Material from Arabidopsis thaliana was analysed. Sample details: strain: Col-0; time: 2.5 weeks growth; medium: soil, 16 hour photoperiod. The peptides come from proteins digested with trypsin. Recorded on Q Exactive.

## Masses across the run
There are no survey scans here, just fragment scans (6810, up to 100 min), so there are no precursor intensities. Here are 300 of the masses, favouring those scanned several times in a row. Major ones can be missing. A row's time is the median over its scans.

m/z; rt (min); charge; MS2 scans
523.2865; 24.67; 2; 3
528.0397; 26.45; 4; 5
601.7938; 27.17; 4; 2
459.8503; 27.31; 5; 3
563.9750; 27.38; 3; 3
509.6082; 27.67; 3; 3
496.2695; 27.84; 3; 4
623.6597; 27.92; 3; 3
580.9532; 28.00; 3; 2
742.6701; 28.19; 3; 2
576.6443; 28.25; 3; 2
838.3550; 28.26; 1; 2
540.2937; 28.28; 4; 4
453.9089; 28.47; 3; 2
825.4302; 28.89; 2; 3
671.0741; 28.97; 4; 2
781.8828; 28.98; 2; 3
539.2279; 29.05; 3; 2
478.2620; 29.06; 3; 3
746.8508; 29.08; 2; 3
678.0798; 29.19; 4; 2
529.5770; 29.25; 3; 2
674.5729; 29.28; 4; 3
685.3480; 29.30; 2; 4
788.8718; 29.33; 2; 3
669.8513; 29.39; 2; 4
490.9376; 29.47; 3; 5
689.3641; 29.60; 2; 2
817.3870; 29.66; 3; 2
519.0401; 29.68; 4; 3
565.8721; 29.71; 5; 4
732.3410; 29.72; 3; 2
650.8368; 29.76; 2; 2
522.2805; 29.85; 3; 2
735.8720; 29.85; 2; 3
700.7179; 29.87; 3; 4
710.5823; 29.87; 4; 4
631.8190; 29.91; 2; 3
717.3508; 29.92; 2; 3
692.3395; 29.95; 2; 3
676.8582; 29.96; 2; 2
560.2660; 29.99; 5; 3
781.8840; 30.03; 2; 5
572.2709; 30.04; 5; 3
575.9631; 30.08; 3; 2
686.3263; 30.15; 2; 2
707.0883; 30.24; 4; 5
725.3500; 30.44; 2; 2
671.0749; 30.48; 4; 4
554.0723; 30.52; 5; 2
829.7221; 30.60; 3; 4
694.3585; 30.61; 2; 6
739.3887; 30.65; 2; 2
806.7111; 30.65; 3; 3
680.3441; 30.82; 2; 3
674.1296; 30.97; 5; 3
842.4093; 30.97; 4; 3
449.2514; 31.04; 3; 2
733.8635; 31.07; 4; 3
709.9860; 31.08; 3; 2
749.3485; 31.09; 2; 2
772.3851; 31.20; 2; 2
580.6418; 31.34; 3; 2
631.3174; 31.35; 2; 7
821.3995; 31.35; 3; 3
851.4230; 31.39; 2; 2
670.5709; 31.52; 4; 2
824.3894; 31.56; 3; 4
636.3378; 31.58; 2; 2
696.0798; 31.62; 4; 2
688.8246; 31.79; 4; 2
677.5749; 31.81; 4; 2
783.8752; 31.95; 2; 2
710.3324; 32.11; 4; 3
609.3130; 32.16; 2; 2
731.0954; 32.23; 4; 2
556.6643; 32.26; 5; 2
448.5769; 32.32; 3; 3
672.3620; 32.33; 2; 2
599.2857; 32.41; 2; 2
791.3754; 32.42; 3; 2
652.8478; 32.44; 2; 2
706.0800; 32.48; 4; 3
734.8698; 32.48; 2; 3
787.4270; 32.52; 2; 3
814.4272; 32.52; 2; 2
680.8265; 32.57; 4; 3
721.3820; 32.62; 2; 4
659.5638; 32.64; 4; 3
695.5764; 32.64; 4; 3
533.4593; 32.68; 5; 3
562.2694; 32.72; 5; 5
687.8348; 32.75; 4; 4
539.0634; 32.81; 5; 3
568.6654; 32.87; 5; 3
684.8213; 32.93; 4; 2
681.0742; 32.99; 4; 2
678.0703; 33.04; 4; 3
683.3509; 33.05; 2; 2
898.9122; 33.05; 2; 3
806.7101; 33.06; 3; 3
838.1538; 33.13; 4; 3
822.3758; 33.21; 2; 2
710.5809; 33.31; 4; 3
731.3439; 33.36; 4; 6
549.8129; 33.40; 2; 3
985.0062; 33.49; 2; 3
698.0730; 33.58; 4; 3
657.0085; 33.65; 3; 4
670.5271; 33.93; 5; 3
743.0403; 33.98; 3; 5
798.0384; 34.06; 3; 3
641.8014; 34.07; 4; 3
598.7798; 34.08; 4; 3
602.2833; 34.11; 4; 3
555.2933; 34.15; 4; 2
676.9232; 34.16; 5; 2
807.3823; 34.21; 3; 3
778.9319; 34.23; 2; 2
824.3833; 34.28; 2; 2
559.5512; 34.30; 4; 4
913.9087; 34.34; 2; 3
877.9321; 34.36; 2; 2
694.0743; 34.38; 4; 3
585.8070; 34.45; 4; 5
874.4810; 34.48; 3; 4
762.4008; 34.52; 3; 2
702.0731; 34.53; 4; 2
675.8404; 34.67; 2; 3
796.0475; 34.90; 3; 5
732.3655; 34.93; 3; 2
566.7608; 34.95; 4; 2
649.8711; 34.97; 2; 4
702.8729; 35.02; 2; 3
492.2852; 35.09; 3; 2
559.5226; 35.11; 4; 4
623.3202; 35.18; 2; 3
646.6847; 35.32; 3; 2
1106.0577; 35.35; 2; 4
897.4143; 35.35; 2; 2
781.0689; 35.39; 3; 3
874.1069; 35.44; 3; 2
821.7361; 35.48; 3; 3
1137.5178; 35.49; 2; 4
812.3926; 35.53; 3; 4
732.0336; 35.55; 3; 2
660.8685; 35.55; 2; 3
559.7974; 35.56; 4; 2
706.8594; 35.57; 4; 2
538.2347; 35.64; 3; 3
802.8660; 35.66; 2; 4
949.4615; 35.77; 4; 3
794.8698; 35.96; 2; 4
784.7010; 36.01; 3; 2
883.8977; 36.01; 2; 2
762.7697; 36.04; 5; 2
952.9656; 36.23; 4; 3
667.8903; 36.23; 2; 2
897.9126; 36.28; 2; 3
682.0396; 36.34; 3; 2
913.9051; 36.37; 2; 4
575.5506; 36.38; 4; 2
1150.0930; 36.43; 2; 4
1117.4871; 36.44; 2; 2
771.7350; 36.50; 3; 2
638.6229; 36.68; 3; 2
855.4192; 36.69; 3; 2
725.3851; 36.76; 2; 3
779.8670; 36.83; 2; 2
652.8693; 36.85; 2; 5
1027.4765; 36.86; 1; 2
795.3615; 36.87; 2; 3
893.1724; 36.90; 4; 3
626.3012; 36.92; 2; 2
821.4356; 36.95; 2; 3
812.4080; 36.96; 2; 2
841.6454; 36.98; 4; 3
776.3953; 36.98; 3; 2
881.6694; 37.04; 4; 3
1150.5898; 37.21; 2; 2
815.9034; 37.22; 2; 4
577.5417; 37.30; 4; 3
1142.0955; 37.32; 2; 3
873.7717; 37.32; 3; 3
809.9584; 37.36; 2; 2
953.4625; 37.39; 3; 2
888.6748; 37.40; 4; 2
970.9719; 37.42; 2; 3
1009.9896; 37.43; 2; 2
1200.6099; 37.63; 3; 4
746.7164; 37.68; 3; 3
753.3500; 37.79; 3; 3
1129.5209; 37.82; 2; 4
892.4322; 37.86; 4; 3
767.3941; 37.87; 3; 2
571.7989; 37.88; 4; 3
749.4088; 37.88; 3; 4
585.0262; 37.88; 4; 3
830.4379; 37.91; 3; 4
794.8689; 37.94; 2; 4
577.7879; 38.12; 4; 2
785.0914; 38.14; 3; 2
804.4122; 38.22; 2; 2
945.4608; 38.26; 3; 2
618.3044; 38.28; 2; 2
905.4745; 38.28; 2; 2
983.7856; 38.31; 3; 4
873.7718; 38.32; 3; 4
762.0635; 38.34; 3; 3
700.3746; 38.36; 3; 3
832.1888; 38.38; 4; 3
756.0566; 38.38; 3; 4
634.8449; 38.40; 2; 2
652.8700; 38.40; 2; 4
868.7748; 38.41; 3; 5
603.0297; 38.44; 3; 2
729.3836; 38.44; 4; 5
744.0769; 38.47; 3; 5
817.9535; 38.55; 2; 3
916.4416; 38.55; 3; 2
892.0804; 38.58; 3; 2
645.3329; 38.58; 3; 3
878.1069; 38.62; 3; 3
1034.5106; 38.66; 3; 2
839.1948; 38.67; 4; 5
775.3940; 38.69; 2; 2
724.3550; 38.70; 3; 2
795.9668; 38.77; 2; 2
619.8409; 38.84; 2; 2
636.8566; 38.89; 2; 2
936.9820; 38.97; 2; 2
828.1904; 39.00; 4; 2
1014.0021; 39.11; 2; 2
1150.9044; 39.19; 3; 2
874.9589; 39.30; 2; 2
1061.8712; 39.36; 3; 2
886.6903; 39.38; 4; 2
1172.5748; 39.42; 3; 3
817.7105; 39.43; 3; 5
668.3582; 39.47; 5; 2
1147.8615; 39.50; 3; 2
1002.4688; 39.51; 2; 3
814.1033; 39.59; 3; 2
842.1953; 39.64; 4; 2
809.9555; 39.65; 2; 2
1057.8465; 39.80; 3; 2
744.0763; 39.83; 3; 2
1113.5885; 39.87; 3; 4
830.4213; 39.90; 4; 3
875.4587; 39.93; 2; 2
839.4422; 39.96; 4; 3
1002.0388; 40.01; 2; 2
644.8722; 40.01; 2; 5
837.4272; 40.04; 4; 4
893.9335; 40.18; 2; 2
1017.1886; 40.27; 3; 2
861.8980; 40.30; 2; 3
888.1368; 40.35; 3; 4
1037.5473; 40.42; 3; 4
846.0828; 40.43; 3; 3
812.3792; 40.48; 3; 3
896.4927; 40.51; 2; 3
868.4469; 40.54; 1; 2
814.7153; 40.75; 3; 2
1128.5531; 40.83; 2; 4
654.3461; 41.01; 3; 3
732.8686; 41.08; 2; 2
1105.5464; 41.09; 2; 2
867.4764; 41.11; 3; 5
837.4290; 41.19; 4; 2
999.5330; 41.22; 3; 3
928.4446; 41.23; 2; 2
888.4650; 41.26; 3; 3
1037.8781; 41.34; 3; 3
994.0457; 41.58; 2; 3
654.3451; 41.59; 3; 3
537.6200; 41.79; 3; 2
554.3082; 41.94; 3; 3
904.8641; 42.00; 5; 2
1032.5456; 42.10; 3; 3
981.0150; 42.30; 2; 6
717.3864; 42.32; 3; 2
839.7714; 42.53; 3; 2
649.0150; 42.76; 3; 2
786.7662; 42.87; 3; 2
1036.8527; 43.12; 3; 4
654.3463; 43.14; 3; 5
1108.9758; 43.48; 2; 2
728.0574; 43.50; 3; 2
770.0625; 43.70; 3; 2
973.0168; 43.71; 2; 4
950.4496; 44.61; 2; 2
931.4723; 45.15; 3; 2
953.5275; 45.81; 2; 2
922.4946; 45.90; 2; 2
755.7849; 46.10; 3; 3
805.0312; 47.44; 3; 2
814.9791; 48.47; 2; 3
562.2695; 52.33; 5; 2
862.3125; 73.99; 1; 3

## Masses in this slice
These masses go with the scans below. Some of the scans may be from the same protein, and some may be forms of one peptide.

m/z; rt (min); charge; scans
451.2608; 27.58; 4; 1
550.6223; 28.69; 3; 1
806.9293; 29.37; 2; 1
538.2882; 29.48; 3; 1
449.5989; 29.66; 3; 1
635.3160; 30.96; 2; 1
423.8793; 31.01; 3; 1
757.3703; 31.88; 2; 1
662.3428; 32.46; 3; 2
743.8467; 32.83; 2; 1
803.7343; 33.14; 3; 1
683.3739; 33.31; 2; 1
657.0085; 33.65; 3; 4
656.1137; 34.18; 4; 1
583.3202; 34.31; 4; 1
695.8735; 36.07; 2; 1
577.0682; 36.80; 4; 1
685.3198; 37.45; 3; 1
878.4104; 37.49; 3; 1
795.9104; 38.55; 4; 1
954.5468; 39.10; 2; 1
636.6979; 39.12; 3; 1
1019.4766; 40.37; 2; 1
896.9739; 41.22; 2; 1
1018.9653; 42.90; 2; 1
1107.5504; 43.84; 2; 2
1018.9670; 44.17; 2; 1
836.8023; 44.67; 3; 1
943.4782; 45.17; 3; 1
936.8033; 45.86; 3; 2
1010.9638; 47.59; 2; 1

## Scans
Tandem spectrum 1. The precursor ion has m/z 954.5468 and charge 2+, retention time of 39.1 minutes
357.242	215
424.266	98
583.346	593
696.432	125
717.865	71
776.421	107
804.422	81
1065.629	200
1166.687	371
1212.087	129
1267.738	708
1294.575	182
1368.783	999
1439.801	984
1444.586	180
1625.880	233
Sequence: GLLGQATTTLQQLPEPIK
Confidence: probable
Next best: none
Assignments: 1368.783 -> y12; 1439.801 -> y13; 1267.738 -> y11; 583.346 -> y5; 1166.687 -> y10; 1065.629 -> y9; 696.432 -> y6; 804.422 -> y15-NH3++

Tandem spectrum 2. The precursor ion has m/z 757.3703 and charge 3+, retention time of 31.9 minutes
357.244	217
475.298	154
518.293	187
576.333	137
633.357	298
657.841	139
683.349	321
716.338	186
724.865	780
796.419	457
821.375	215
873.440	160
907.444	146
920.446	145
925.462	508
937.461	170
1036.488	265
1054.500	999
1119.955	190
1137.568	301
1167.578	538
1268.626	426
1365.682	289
Sequence: VGGGSSSNKMPTLEEYGTNLTK
Confidence: probable
Next best: none
Assignments: 1054.500 -> y9; 1167.578 -> y10; 925.462 -> y8; 796.419 -> y7; 1268.626 -> y11; 683.349 -> y12++; 633.357 -> y6; 1365.682 -> y12; 1036.488 -> y9-H2O; 907.444 -> y8-H2O; 576.333 -> y5

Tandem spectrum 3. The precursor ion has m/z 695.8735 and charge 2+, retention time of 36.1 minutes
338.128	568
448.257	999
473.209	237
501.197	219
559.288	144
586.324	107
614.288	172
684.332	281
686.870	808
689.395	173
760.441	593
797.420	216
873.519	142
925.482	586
Sequence: QPEYLAIQPFGK
Confidence: probable
Next best: none
Assignments: 448.257 -> y4; 686.870 -> precursor-H2O++; 760.441 -> y7; 925.482 -> b8-H2O; 338.128 -> b3-NH3; 684.332 -> b6-H2O; 501.197 -> b4-NH3; 797.420 -> b7-H2O; 689.395 -> y6; 614.288 -> b5-NH3; 559.288 -> y5-NH3; 873.519 -> y8

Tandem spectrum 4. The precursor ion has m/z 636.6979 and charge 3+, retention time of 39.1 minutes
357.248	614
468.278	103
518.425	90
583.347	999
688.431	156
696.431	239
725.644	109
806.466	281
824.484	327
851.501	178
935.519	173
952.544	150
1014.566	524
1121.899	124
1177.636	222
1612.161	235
Sequence: GLLGQATTTLQQLPEPIK
Confidence: probable
Next best: none
Assignments: 583.347 -> y5; 357.248 -> y3; 824.484 -> y7; 806.466 -> y7-H2O; 696.431 -> y6; 935.519 -> y8-NH3; 952.544 -> y8; 468.278 -> y4-H2O

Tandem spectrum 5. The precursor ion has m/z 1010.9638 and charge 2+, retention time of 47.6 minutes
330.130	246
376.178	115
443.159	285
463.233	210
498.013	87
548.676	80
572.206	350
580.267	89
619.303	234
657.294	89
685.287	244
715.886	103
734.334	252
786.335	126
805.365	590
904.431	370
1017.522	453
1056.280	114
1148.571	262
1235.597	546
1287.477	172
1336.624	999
Sequence: (-17.03)-QMAEEITSMLVADGVSNDK
Confidence: confident
Next best: none
Assignments: 1336.624 -> y13; 805.365 -> y8; 1235.597 -> y12; 1017.522 -> y10; 904.431 -> y9; 572.206 -> b5; 443.159 -> b4; 1148.571 -> y11; 734.334 -> y7; 330.130 -> AEE internal; 685.287 -> b6; 619.303 -> y6; 786.335 -> b7; 376.178 -> y3; 657.294 -> a6

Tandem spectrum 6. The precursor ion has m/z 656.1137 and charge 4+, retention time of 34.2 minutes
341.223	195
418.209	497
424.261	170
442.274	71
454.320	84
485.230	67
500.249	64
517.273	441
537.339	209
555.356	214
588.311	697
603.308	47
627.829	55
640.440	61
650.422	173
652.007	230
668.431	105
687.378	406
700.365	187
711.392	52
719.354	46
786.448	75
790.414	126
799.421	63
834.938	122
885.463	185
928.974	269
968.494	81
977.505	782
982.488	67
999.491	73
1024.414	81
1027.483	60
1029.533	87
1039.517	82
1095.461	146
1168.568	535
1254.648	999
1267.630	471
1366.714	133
Sequence: TLGGILLPSTAQSKPQGGEVVAVGEGR
Confidence: confident
Next best: none
Assignments: 1254.648 -> y13; 977.505 -> y20++; 588.311 -> y6; 418.209 -> y4; 517.273 -> y5; 687.378 -> y7; 928.974 -> y19++; 652.007 -> y20+++; 555.356 -> b6; 537.339 -> b6-H2O; 885.463 -> y18++; 650.422 -> b7-H2O; 424.261 -> b5-H2O; 790.414 -> y16-H2O++; 834.938 -> y17++; 668.431 -> b7; 1029.533 -> y11; 968.494 -> y20-H2O++; 786.448 -> y8; 500.249 -> y5-NH3; 799.421 -> y16++; 640.440 -> a7; 627.829 -> y13++

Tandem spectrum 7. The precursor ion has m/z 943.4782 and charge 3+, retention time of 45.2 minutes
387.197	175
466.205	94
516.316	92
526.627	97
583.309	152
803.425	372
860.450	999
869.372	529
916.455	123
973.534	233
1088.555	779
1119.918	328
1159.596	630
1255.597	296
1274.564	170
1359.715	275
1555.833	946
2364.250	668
Sequence: AFSVPQDWNEVPVSIADLGGTEIDLR
Confidence: probable
Next best: none
Assignments: 860.450 -> y8; 1555.833 -> y15; 1088.555 -> y10; 1159.596 -> y11; 803.425 -> y7; 1359.715 -> y13; 973.534 -> y9; 583.309 -> PVSIAD internal; 516.316 -> y4

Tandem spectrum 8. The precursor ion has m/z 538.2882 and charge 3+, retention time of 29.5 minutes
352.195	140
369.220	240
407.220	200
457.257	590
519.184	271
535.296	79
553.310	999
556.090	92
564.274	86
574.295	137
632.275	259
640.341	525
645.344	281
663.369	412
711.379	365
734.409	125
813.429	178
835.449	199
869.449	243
Sequence: FLQNAAVSAASPSPPR
Confidence: probable
Next best: none
Assignments: 553.310 -> y5; 640.341 -> y6; 711.379 -> y7; 645.344 -> b6; 869.449 -> y9; 369.220 -> y3; 813.429 -> b8-H2O; 352.195 -> y3-NH3; 574.295 -> b5; 535.296 -> y5-H2O

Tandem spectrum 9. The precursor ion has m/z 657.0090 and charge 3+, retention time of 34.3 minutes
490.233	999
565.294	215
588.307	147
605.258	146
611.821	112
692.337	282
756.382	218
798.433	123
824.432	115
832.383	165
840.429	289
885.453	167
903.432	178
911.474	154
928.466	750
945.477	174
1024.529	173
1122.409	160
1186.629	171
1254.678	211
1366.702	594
Sequence: ISSGITSHGLALNIDPDMK
Confidence: probable
Next best: none
Assignments: 490.233 -> y4; 928.466 -> y18++; 840.429 -> b9; 756.382 -> y14++; 565.294 -> y10++; 903.432 -> b18-NH3++; 945.477 -> y8; 1024.529 -> b11; 1186.629 -> y11; 832.383 -> y7; 605.258 -> y5

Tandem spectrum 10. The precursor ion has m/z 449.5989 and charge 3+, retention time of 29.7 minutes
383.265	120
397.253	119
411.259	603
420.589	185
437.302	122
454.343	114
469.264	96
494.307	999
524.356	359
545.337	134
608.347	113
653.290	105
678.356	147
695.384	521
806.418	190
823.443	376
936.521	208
Sequence: SPLLLQSNPIHK
Confidence: confident
Next best: none
Assignments: 494.307 -> y4; 411.259 -> b4; 695.384 -> y6; 823.443 -> y7; 936.521 -> y8; 806.418 -> y7-NH3; 420.589 -> y11+++; 678.356 -> y6-NH3; 383.265 -> a4; 397.253 -> y3; 608.347 -> y5

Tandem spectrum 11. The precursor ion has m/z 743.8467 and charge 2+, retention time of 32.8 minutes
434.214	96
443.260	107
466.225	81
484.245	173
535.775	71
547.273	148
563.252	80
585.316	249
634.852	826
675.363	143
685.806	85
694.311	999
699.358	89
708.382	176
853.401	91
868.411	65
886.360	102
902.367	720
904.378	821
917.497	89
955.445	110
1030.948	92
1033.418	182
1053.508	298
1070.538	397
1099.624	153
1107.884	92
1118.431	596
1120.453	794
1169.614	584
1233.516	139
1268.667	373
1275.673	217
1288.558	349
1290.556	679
Sequence: VPGLSEPDEEGW(+15.99)R
Confidence: likely
Next best: none
Assignments: 694.311 -> y12++; 904.378 -> y7; 1120.453 -> y9; 1290.556 -> y11; 1033.418 -> y8; 886.360 -> y7-H2O; 434.214 -> y3; 563.252 -> y4

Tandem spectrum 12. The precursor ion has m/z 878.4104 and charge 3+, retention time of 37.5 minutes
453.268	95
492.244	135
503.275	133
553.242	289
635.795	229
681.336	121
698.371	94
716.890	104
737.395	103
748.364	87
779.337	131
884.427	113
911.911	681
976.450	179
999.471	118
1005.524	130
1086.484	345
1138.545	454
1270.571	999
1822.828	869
Sequence: GDWPNIKPPGWDPSSDTGPHPQFT
Confidence: probable
Next best: none
Assignments: 1270.571 -> y12; 1822.828 -> y17; 911.911 -> y17++; 1086.484 -> y10; 553.242 -> PPGWD internal; 635.795 -> y12++; 492.244 -> y4; 1005.524 -> b9; 999.471 -> y9; 884.427 -> y8

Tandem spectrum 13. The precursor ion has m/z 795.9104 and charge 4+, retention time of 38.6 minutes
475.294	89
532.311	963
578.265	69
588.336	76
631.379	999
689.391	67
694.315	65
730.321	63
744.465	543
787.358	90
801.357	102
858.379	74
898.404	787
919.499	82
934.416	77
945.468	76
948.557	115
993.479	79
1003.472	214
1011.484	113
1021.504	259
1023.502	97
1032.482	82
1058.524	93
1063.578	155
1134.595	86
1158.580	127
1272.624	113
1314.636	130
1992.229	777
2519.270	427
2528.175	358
Sequence: IIYGGSVNGGNSAELAKEEDIDGFLVGGASLK
Confidence: possible
Next best: none
Assignments: 631.379 -> y7; 532.311 -> y6; 744.465 -> y8; 1063.578 -> y11; 948.557 -> y10; 475.294 -> y5; 945.468 -> b19++

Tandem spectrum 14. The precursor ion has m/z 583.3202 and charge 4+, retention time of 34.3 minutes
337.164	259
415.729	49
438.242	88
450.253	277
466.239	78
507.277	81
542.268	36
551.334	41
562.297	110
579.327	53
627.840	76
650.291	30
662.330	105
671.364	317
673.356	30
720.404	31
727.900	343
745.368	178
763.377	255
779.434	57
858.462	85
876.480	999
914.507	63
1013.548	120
Sequence: AHQIPDTLLSLQHPPTYTLGK
Confidence: probable
Next best: none
Assignments: 876.480 -> y8; 727.900 -> b13++; 671.364 -> y12++; 450.253 -> b4; 337.164 -> b3; 763.377 -> b7; 745.368 -> b7-H2O; 1013.548 -> y9; 562.297 -> y10-H2O++; 662.330 -> b6; 507.277 -> y9++; 779.434 -> y7; 673.356 -> PPTYTL internal

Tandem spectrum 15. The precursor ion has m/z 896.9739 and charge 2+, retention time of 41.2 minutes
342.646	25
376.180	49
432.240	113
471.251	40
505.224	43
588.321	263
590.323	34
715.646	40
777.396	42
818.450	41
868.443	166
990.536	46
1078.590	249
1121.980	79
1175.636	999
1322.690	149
Sequence: LEIDFPPLPSSISSYK
Confidence: probable
Next best: none
Assignments: 1175.636 -> y11; 588.321 -> y11++; 1078.590 -> y10; 868.443 -> y8; 1322.690 -> y12; 471.251 -> b4

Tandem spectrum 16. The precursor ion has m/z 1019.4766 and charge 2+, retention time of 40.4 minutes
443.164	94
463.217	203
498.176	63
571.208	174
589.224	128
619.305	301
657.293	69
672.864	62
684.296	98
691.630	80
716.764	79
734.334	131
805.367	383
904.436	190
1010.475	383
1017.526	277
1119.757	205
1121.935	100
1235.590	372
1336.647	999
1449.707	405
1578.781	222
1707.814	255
Compared with scan 5, this peptide measures about 17.03 Da heavier. The peaks in common include scan 5's y6, y7, y8, y9, y10, y12 and y13. Shifted by that mass: scan 5's b5 to 589.224.
Sequence: QMAEEITSMLVADGVSNDK
Confidence: confident
Next best: none
Assignments: 1336.647 -> y13; 1449.707 -> y14; 805.367 -> y8; 1010.475 -> precursor-H2O++; 1235.590 -> y12; 619.305 -> y6; 1017.526 -> y10; 1707.814 -> y16; 1578.781 -> y15; 463.217 -> y4; 904.436 -> y9; 571.208 -> b5-H2O; 734.334 -> y7; 589.224 -> b5; 684.296 -> b6-H2O; 443.164 -> b4-NH3

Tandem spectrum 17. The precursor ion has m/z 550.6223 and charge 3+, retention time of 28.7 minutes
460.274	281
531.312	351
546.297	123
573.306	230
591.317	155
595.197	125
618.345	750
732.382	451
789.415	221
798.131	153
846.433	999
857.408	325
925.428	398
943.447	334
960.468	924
Sequence: IIYGGSVNGGNSAELAK
Confidence: confident
Next best: none
Assignments: 846.433 -> y9; 960.468 -> y10; 618.345 -> y6; 732.382 -> y7; 531.312 -> y5; 943.447 -> y10-NH3; 460.274 -> y4; 573.306 -> b6-H2O; 789.415 -> y8; 591.317 -> b6

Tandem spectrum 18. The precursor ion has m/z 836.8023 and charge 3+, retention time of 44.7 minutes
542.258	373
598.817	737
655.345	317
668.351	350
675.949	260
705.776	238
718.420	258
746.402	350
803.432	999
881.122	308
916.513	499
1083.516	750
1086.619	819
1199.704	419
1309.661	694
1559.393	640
Sequence: LGHNFVGTEQILLGLIGEGTGIAAK
Confidence: probable
Next best: none
Assignments: 803.432 -> y9; 1086.619 -> y12; 1083.516 -> b10; 598.817 -> b11++; 916.513 -> y10; 1199.704 -> y13; 542.258 -> b10++; 668.351 -> b6; 746.402 -> y8; 655.345 -> b12++

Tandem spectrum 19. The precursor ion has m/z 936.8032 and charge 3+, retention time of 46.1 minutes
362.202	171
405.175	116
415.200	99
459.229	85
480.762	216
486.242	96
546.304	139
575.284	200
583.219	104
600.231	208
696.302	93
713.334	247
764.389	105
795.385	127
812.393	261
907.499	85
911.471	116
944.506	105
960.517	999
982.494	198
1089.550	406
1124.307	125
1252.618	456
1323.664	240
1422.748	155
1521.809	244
Sequence: AFADAVPSWDNIVVAYEPVW(+31.99)AIGTGK
Confidence: unlikely
Next best: none
Assignments: 960.517 -> y9; 1252.618 -> y11; 1089.550 -> y10; 1521.809 -> y14; 1323.664 -> y12; 480.762 -> y9++; 575.284 -> b6; 362.202 -> y4; 1422.748 -> y13; 405.175 -> b4; 764.389 -> y7; 415.200 -> PVW(+31.99) internal

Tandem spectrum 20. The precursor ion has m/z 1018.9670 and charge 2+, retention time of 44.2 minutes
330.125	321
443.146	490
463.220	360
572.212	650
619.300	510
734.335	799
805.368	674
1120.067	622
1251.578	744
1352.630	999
Against scan 5, this peptide measures about 16.01 Da heavier. Recurring here: that scan's b5, y6, y7 and y8. Shifted by that mass: scan 5's y12 to 1251.578, y13 to 1352.630.
Sequence: (-17.03)-QMAEEITSM(+15.99)LVADGVSNDK
Confidence: probable
Next best: none
Assignments: 1352.630 -> y13; 734.335 -> y7; 1251.578 -> y12; 805.368 -> y8; 572.212 -> b5; 619.300 -> y6; 463.220 -> y4

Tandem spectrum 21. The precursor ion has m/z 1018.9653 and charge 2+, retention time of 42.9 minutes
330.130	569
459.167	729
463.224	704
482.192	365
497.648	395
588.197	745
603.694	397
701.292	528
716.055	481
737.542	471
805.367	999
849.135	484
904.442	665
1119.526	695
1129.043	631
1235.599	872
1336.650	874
Compared with scan 5, the neutral mass is about 16.00 Da heavier. The peaks in common include scan 5's y8, y9, y12 and y13. Shifted by that mass: scan 5's b5 to 588.197, b6 to 701.292.
Sequence: (-17.03)-QM(+15.99)AEEITSMLVADGVSNDK
Confidence: probable
Next best: none
Assignments: 805.367 -> y8; 1336.650 -> y13; 1235.599 -> y12; 588.197 -> b5; 463.224 -> y4; 904.442 -> y9; 330.130 -> AEE internal; 701.292 -> b6

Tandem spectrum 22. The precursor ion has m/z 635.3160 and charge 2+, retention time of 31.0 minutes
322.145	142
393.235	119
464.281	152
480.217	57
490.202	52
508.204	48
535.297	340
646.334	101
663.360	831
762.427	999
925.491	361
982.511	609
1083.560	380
Sequence: GETGYVQAAFAR
Confidence: confident
Next best: none
Assignments: 762.427 -> y7; 663.360 -> y6; 982.511 -> y9; 1083.560 -> y10; 925.491 -> y8; 535.297 -> y5; 646.334 -> y6-NH3; 508.204 -> b5

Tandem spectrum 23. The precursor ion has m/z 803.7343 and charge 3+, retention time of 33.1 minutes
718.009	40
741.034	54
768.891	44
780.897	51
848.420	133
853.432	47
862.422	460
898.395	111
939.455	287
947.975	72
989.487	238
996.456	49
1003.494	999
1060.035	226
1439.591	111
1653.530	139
Sequence: no confident match

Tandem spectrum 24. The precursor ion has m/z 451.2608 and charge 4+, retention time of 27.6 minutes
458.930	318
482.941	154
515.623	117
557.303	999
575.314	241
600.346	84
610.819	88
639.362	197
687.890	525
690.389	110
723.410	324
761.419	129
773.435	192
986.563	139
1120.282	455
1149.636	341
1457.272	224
Sequence: ASVVAPKYTSIKPLGDR
Confidence: probable
Next best: none
Assignments: 557.303 -> y5; 687.890 -> y12++; 1149.636 -> y10; 723.410 -> y13++; 458.930 -> y12+++; 575.314 -> y10++; 639.362 -> y11++; 986.563 -> y9; 515.623 -> y14+++

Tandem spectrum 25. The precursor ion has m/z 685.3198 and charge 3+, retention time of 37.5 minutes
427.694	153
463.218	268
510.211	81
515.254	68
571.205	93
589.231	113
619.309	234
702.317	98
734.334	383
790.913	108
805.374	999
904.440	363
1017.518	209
Against scan 16, the neutral mass is about 16.00 Da heavier. Recurring here: scan 16's b5, y4, y6, y7, y8, y9 and y10.
Sequence: QMAEEITSM(+15.99)LVADGVSNDK
Confidence: probable
Next best: none
Assignments: 805.374 -> y8; 734.334 -> y7; 904.440 -> y9; 463.218 -> y4; 619.309 -> y6; 1017.518 -> y10; 589.231 -> b5; 702.317 -> b6

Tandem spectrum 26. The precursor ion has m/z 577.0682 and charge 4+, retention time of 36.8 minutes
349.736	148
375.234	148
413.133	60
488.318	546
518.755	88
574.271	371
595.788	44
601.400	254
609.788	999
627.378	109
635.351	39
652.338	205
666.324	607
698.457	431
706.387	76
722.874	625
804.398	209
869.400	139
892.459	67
Sequence: GGDITFHGPHQAILYPIISLR
Confidence: probable
Next best: none
Assignments: 609.788 -> b12++; 722.874 -> b14++; 666.324 -> b13++; 488.318 -> y4; 698.457 -> y6; 574.271 -> b11++; 601.400 -> y5; 804.398 -> b15++; 375.234 -> y3; 349.736 -> y6++

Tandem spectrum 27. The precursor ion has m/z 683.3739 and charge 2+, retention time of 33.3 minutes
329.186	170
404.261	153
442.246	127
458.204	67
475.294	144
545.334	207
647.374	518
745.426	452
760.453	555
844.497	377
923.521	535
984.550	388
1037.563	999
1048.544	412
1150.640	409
Sequence: NTLNYLTAASAVK
Confidence: confident
Next best: none
Assignments: 1037.563 -> y10; 760.453 -> y8; 923.521 -> y9; 647.374 -> y7; 1150.640 -> y11; 329.186 -> b3; 475.294 -> y5

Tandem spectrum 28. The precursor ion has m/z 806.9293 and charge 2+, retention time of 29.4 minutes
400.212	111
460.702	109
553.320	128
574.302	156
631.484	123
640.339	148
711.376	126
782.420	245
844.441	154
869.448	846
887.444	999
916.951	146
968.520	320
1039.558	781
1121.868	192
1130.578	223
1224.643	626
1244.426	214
The same neutral mass as scan 8, at another charge and at about the same time. The peaks in common include scan 8's b5, y5, y6, y7 and y9.
Sequence: FLQNAAVSAASPSPPR
Confidence: confident
Next best: none
Assignments: 869.448 -> y9; 1039.558 -> y11; 1224.643 -> y13; 968.520 -> y10; 782.420 -> y8; 574.302 -> b5; 640.339 -> y6; 553.320 -> y5; 711.376 -> y7

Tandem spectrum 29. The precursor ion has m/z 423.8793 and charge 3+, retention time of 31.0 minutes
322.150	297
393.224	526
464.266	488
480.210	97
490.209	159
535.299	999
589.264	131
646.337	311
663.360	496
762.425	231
The same neutral mass as scan 22, at another charge and at about the same time. Recurring here: that scan's y5, y6 and y7.
Sequence: GETGYVQAAFAR
Confidence: probable
Next best: none
Assignments: 535.299 -> y5; 393.224 -> y3; 663.360 -> y6; 464.266 -> y4; 646.337 -> y6-NH3; 762.425 -> y7; 589.264 -> b6-H2O

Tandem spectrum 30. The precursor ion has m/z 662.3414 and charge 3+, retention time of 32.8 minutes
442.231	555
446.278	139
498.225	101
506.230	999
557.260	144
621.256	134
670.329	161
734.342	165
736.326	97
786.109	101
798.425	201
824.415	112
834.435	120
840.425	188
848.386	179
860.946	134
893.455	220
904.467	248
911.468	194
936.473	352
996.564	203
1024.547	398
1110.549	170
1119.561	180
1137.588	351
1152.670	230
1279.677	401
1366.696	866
Compared with scan 9, the neutral mass is about 16.00 Da heavier. The peaks in common include that scan's b9 and b11. Shifted by that mass, divided by the ion's charge: scan 9's y4 to 506.230, y5 to 621.256, y7 to 848.386, y18++ to 936.473.
Sequence: ISSGITSHGLALNIDPDM(+15.99)K
Confidence: probable
Next best: none
Assignments: 506.230 -> y4; 442.231 -> y4-CH4SO; 1024.547 -> b11; 936.473 -> y18++; 904.467 -> y18-CH4SO++; 840.425 -> b9; 848.386 -> y7; 734.342 -> y6; 557.260 -> y5-CH4SO; 621.256 -> y5

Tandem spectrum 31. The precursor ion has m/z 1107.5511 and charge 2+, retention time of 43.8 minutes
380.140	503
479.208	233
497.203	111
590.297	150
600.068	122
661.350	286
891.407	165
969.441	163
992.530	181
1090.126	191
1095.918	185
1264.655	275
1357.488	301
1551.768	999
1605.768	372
Sequence: SYEVLATDAANSLAFALQDSK
Confidence: probable
Next best: none
Assignments: 1551.768 -> y15; 380.140 -> b3; 1605.768 -> y16-NH3; 661.350 -> y6; 1264.655 -> y12; 479.208 -> b4; 992.530 -> y9

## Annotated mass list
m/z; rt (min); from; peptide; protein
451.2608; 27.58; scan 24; ASVVAPKYTSIKPLGDR; CPN20
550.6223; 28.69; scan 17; IIYGGSVNGGNSAELAK; TIM
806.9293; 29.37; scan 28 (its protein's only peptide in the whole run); FLQNAAVSAASPSPPR; TTM3 (rests on one peptide)
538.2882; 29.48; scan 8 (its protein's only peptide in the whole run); FLQNAAVSAASPSPPR; TTM3 (rests on one peptide)
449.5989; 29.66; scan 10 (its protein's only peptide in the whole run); SPLLLQSNPIHK; GSTU20 (rests on one peptide)
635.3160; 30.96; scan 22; GETGYVQAAFAR; FNRL
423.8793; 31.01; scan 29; GETGYVQAAFAR; FNRL
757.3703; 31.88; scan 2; VGGGSSSNKMPTLEEYGTNLTK; CLPC1
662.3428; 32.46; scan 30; ISSGITSHGLALNIDPDM(+15.99)K; LIP2
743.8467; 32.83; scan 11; VPGLSEPDEEGW(+15.99)R (uncertain); PPD4, if the peptide is right
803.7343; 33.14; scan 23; unlabelled; -
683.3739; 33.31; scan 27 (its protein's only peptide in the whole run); NTLNYLTAASAVK; hypothetical protein (A0A178W5M9) (rests on one peptide)
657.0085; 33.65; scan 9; ISSGITSHGLALNIDPDMK; LIP2
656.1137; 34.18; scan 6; TLGGILLPSTAQSKPQGGEVVAVGEGR; CPN20
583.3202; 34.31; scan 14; AHQIPDTLLSLQHPPTYTLGK; LIP2
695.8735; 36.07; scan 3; QPEYLAIQPFGK; GSTF10
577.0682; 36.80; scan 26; GGDITFHGPHQAILYPIISLR; LIP2
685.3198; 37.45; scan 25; QMAEEITSM(+15.99)LVADGVSNDK; FNRL
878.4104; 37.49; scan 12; GDWPNIKPPGWDPSSDTGPHPQFT; SKL2
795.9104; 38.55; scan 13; IIYGGSVNGGNSAELAKEEDIDGFLVGGASLK (uncertain); TIM, if the peptide is right
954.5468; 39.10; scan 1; GLLGQATTTLQQLPEPIK; PAP9
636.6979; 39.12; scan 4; GLLGQATTTLQQLPEPIK; PAP9
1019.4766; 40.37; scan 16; QMAEEITSMLVADGVSNDK; FNRL
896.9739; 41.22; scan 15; LEIDFPPLPSSISSYK; LPA3
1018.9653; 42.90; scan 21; (-17.03)-QM(+15.99)AEEITSMLVADGVSNDK; FNRL
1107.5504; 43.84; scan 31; SYEVLATDAANSLAFALQDSK; LPA3
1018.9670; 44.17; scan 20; (-17.03)-QMAEEITSM(+15.99)LVADGVSNDK; FNRL
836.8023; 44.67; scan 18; LGHNFVGTEQILLGLIGEGTGIAAK; CLPC1 (or a close relative)
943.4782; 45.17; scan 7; AFSVPQDWNEVPVSIADLGGTEIDLR; PPD4
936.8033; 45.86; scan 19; AFADAVPSWDNIVVAYEPVW(+31.99)AIGTGK (only a guess); TIM, if the peptide is right
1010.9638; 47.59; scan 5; (-17.03)-QMAEEITSMLVADGVSNDK; FNRL

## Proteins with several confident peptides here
- Scans 2 and 18: 2 peptides of Chaperone protein ClpC1, chloroplastic (CLPC1, Q9FI56). These scans cover residues 116-140 and 245-266 of its 929 residues. 1 of the peptides could also come from a close relative.
- Scans 5, 16, 20, 21, 22, 25 and 29: 2 peptides of F9L1.8 protein (FNRL, Q9XI55). These scans cover residues 242-253 and 272-290 of its 295 residues.
- Scans 6 and 24: 2 peptides of 20 kDa chaperonin, chloroplastic (CPN20, O65282). These scans cover residues 52-68 and 80-106 of its 253 residues.
- Scans 9, 14, 26 and 30: 3 peptides of Octanoyltransferase LIP2, mitochondrial (LIP2, Q9SXP7). These scans cover residues 33-53, 80-100 and 152-170 of its 235 residues.
- Scans 15 and 31: 2 peptides of Protein LPA3 (LPA3, Q8H0W0). These scans cover residues 54-74 and 77-92 of its 358 residues.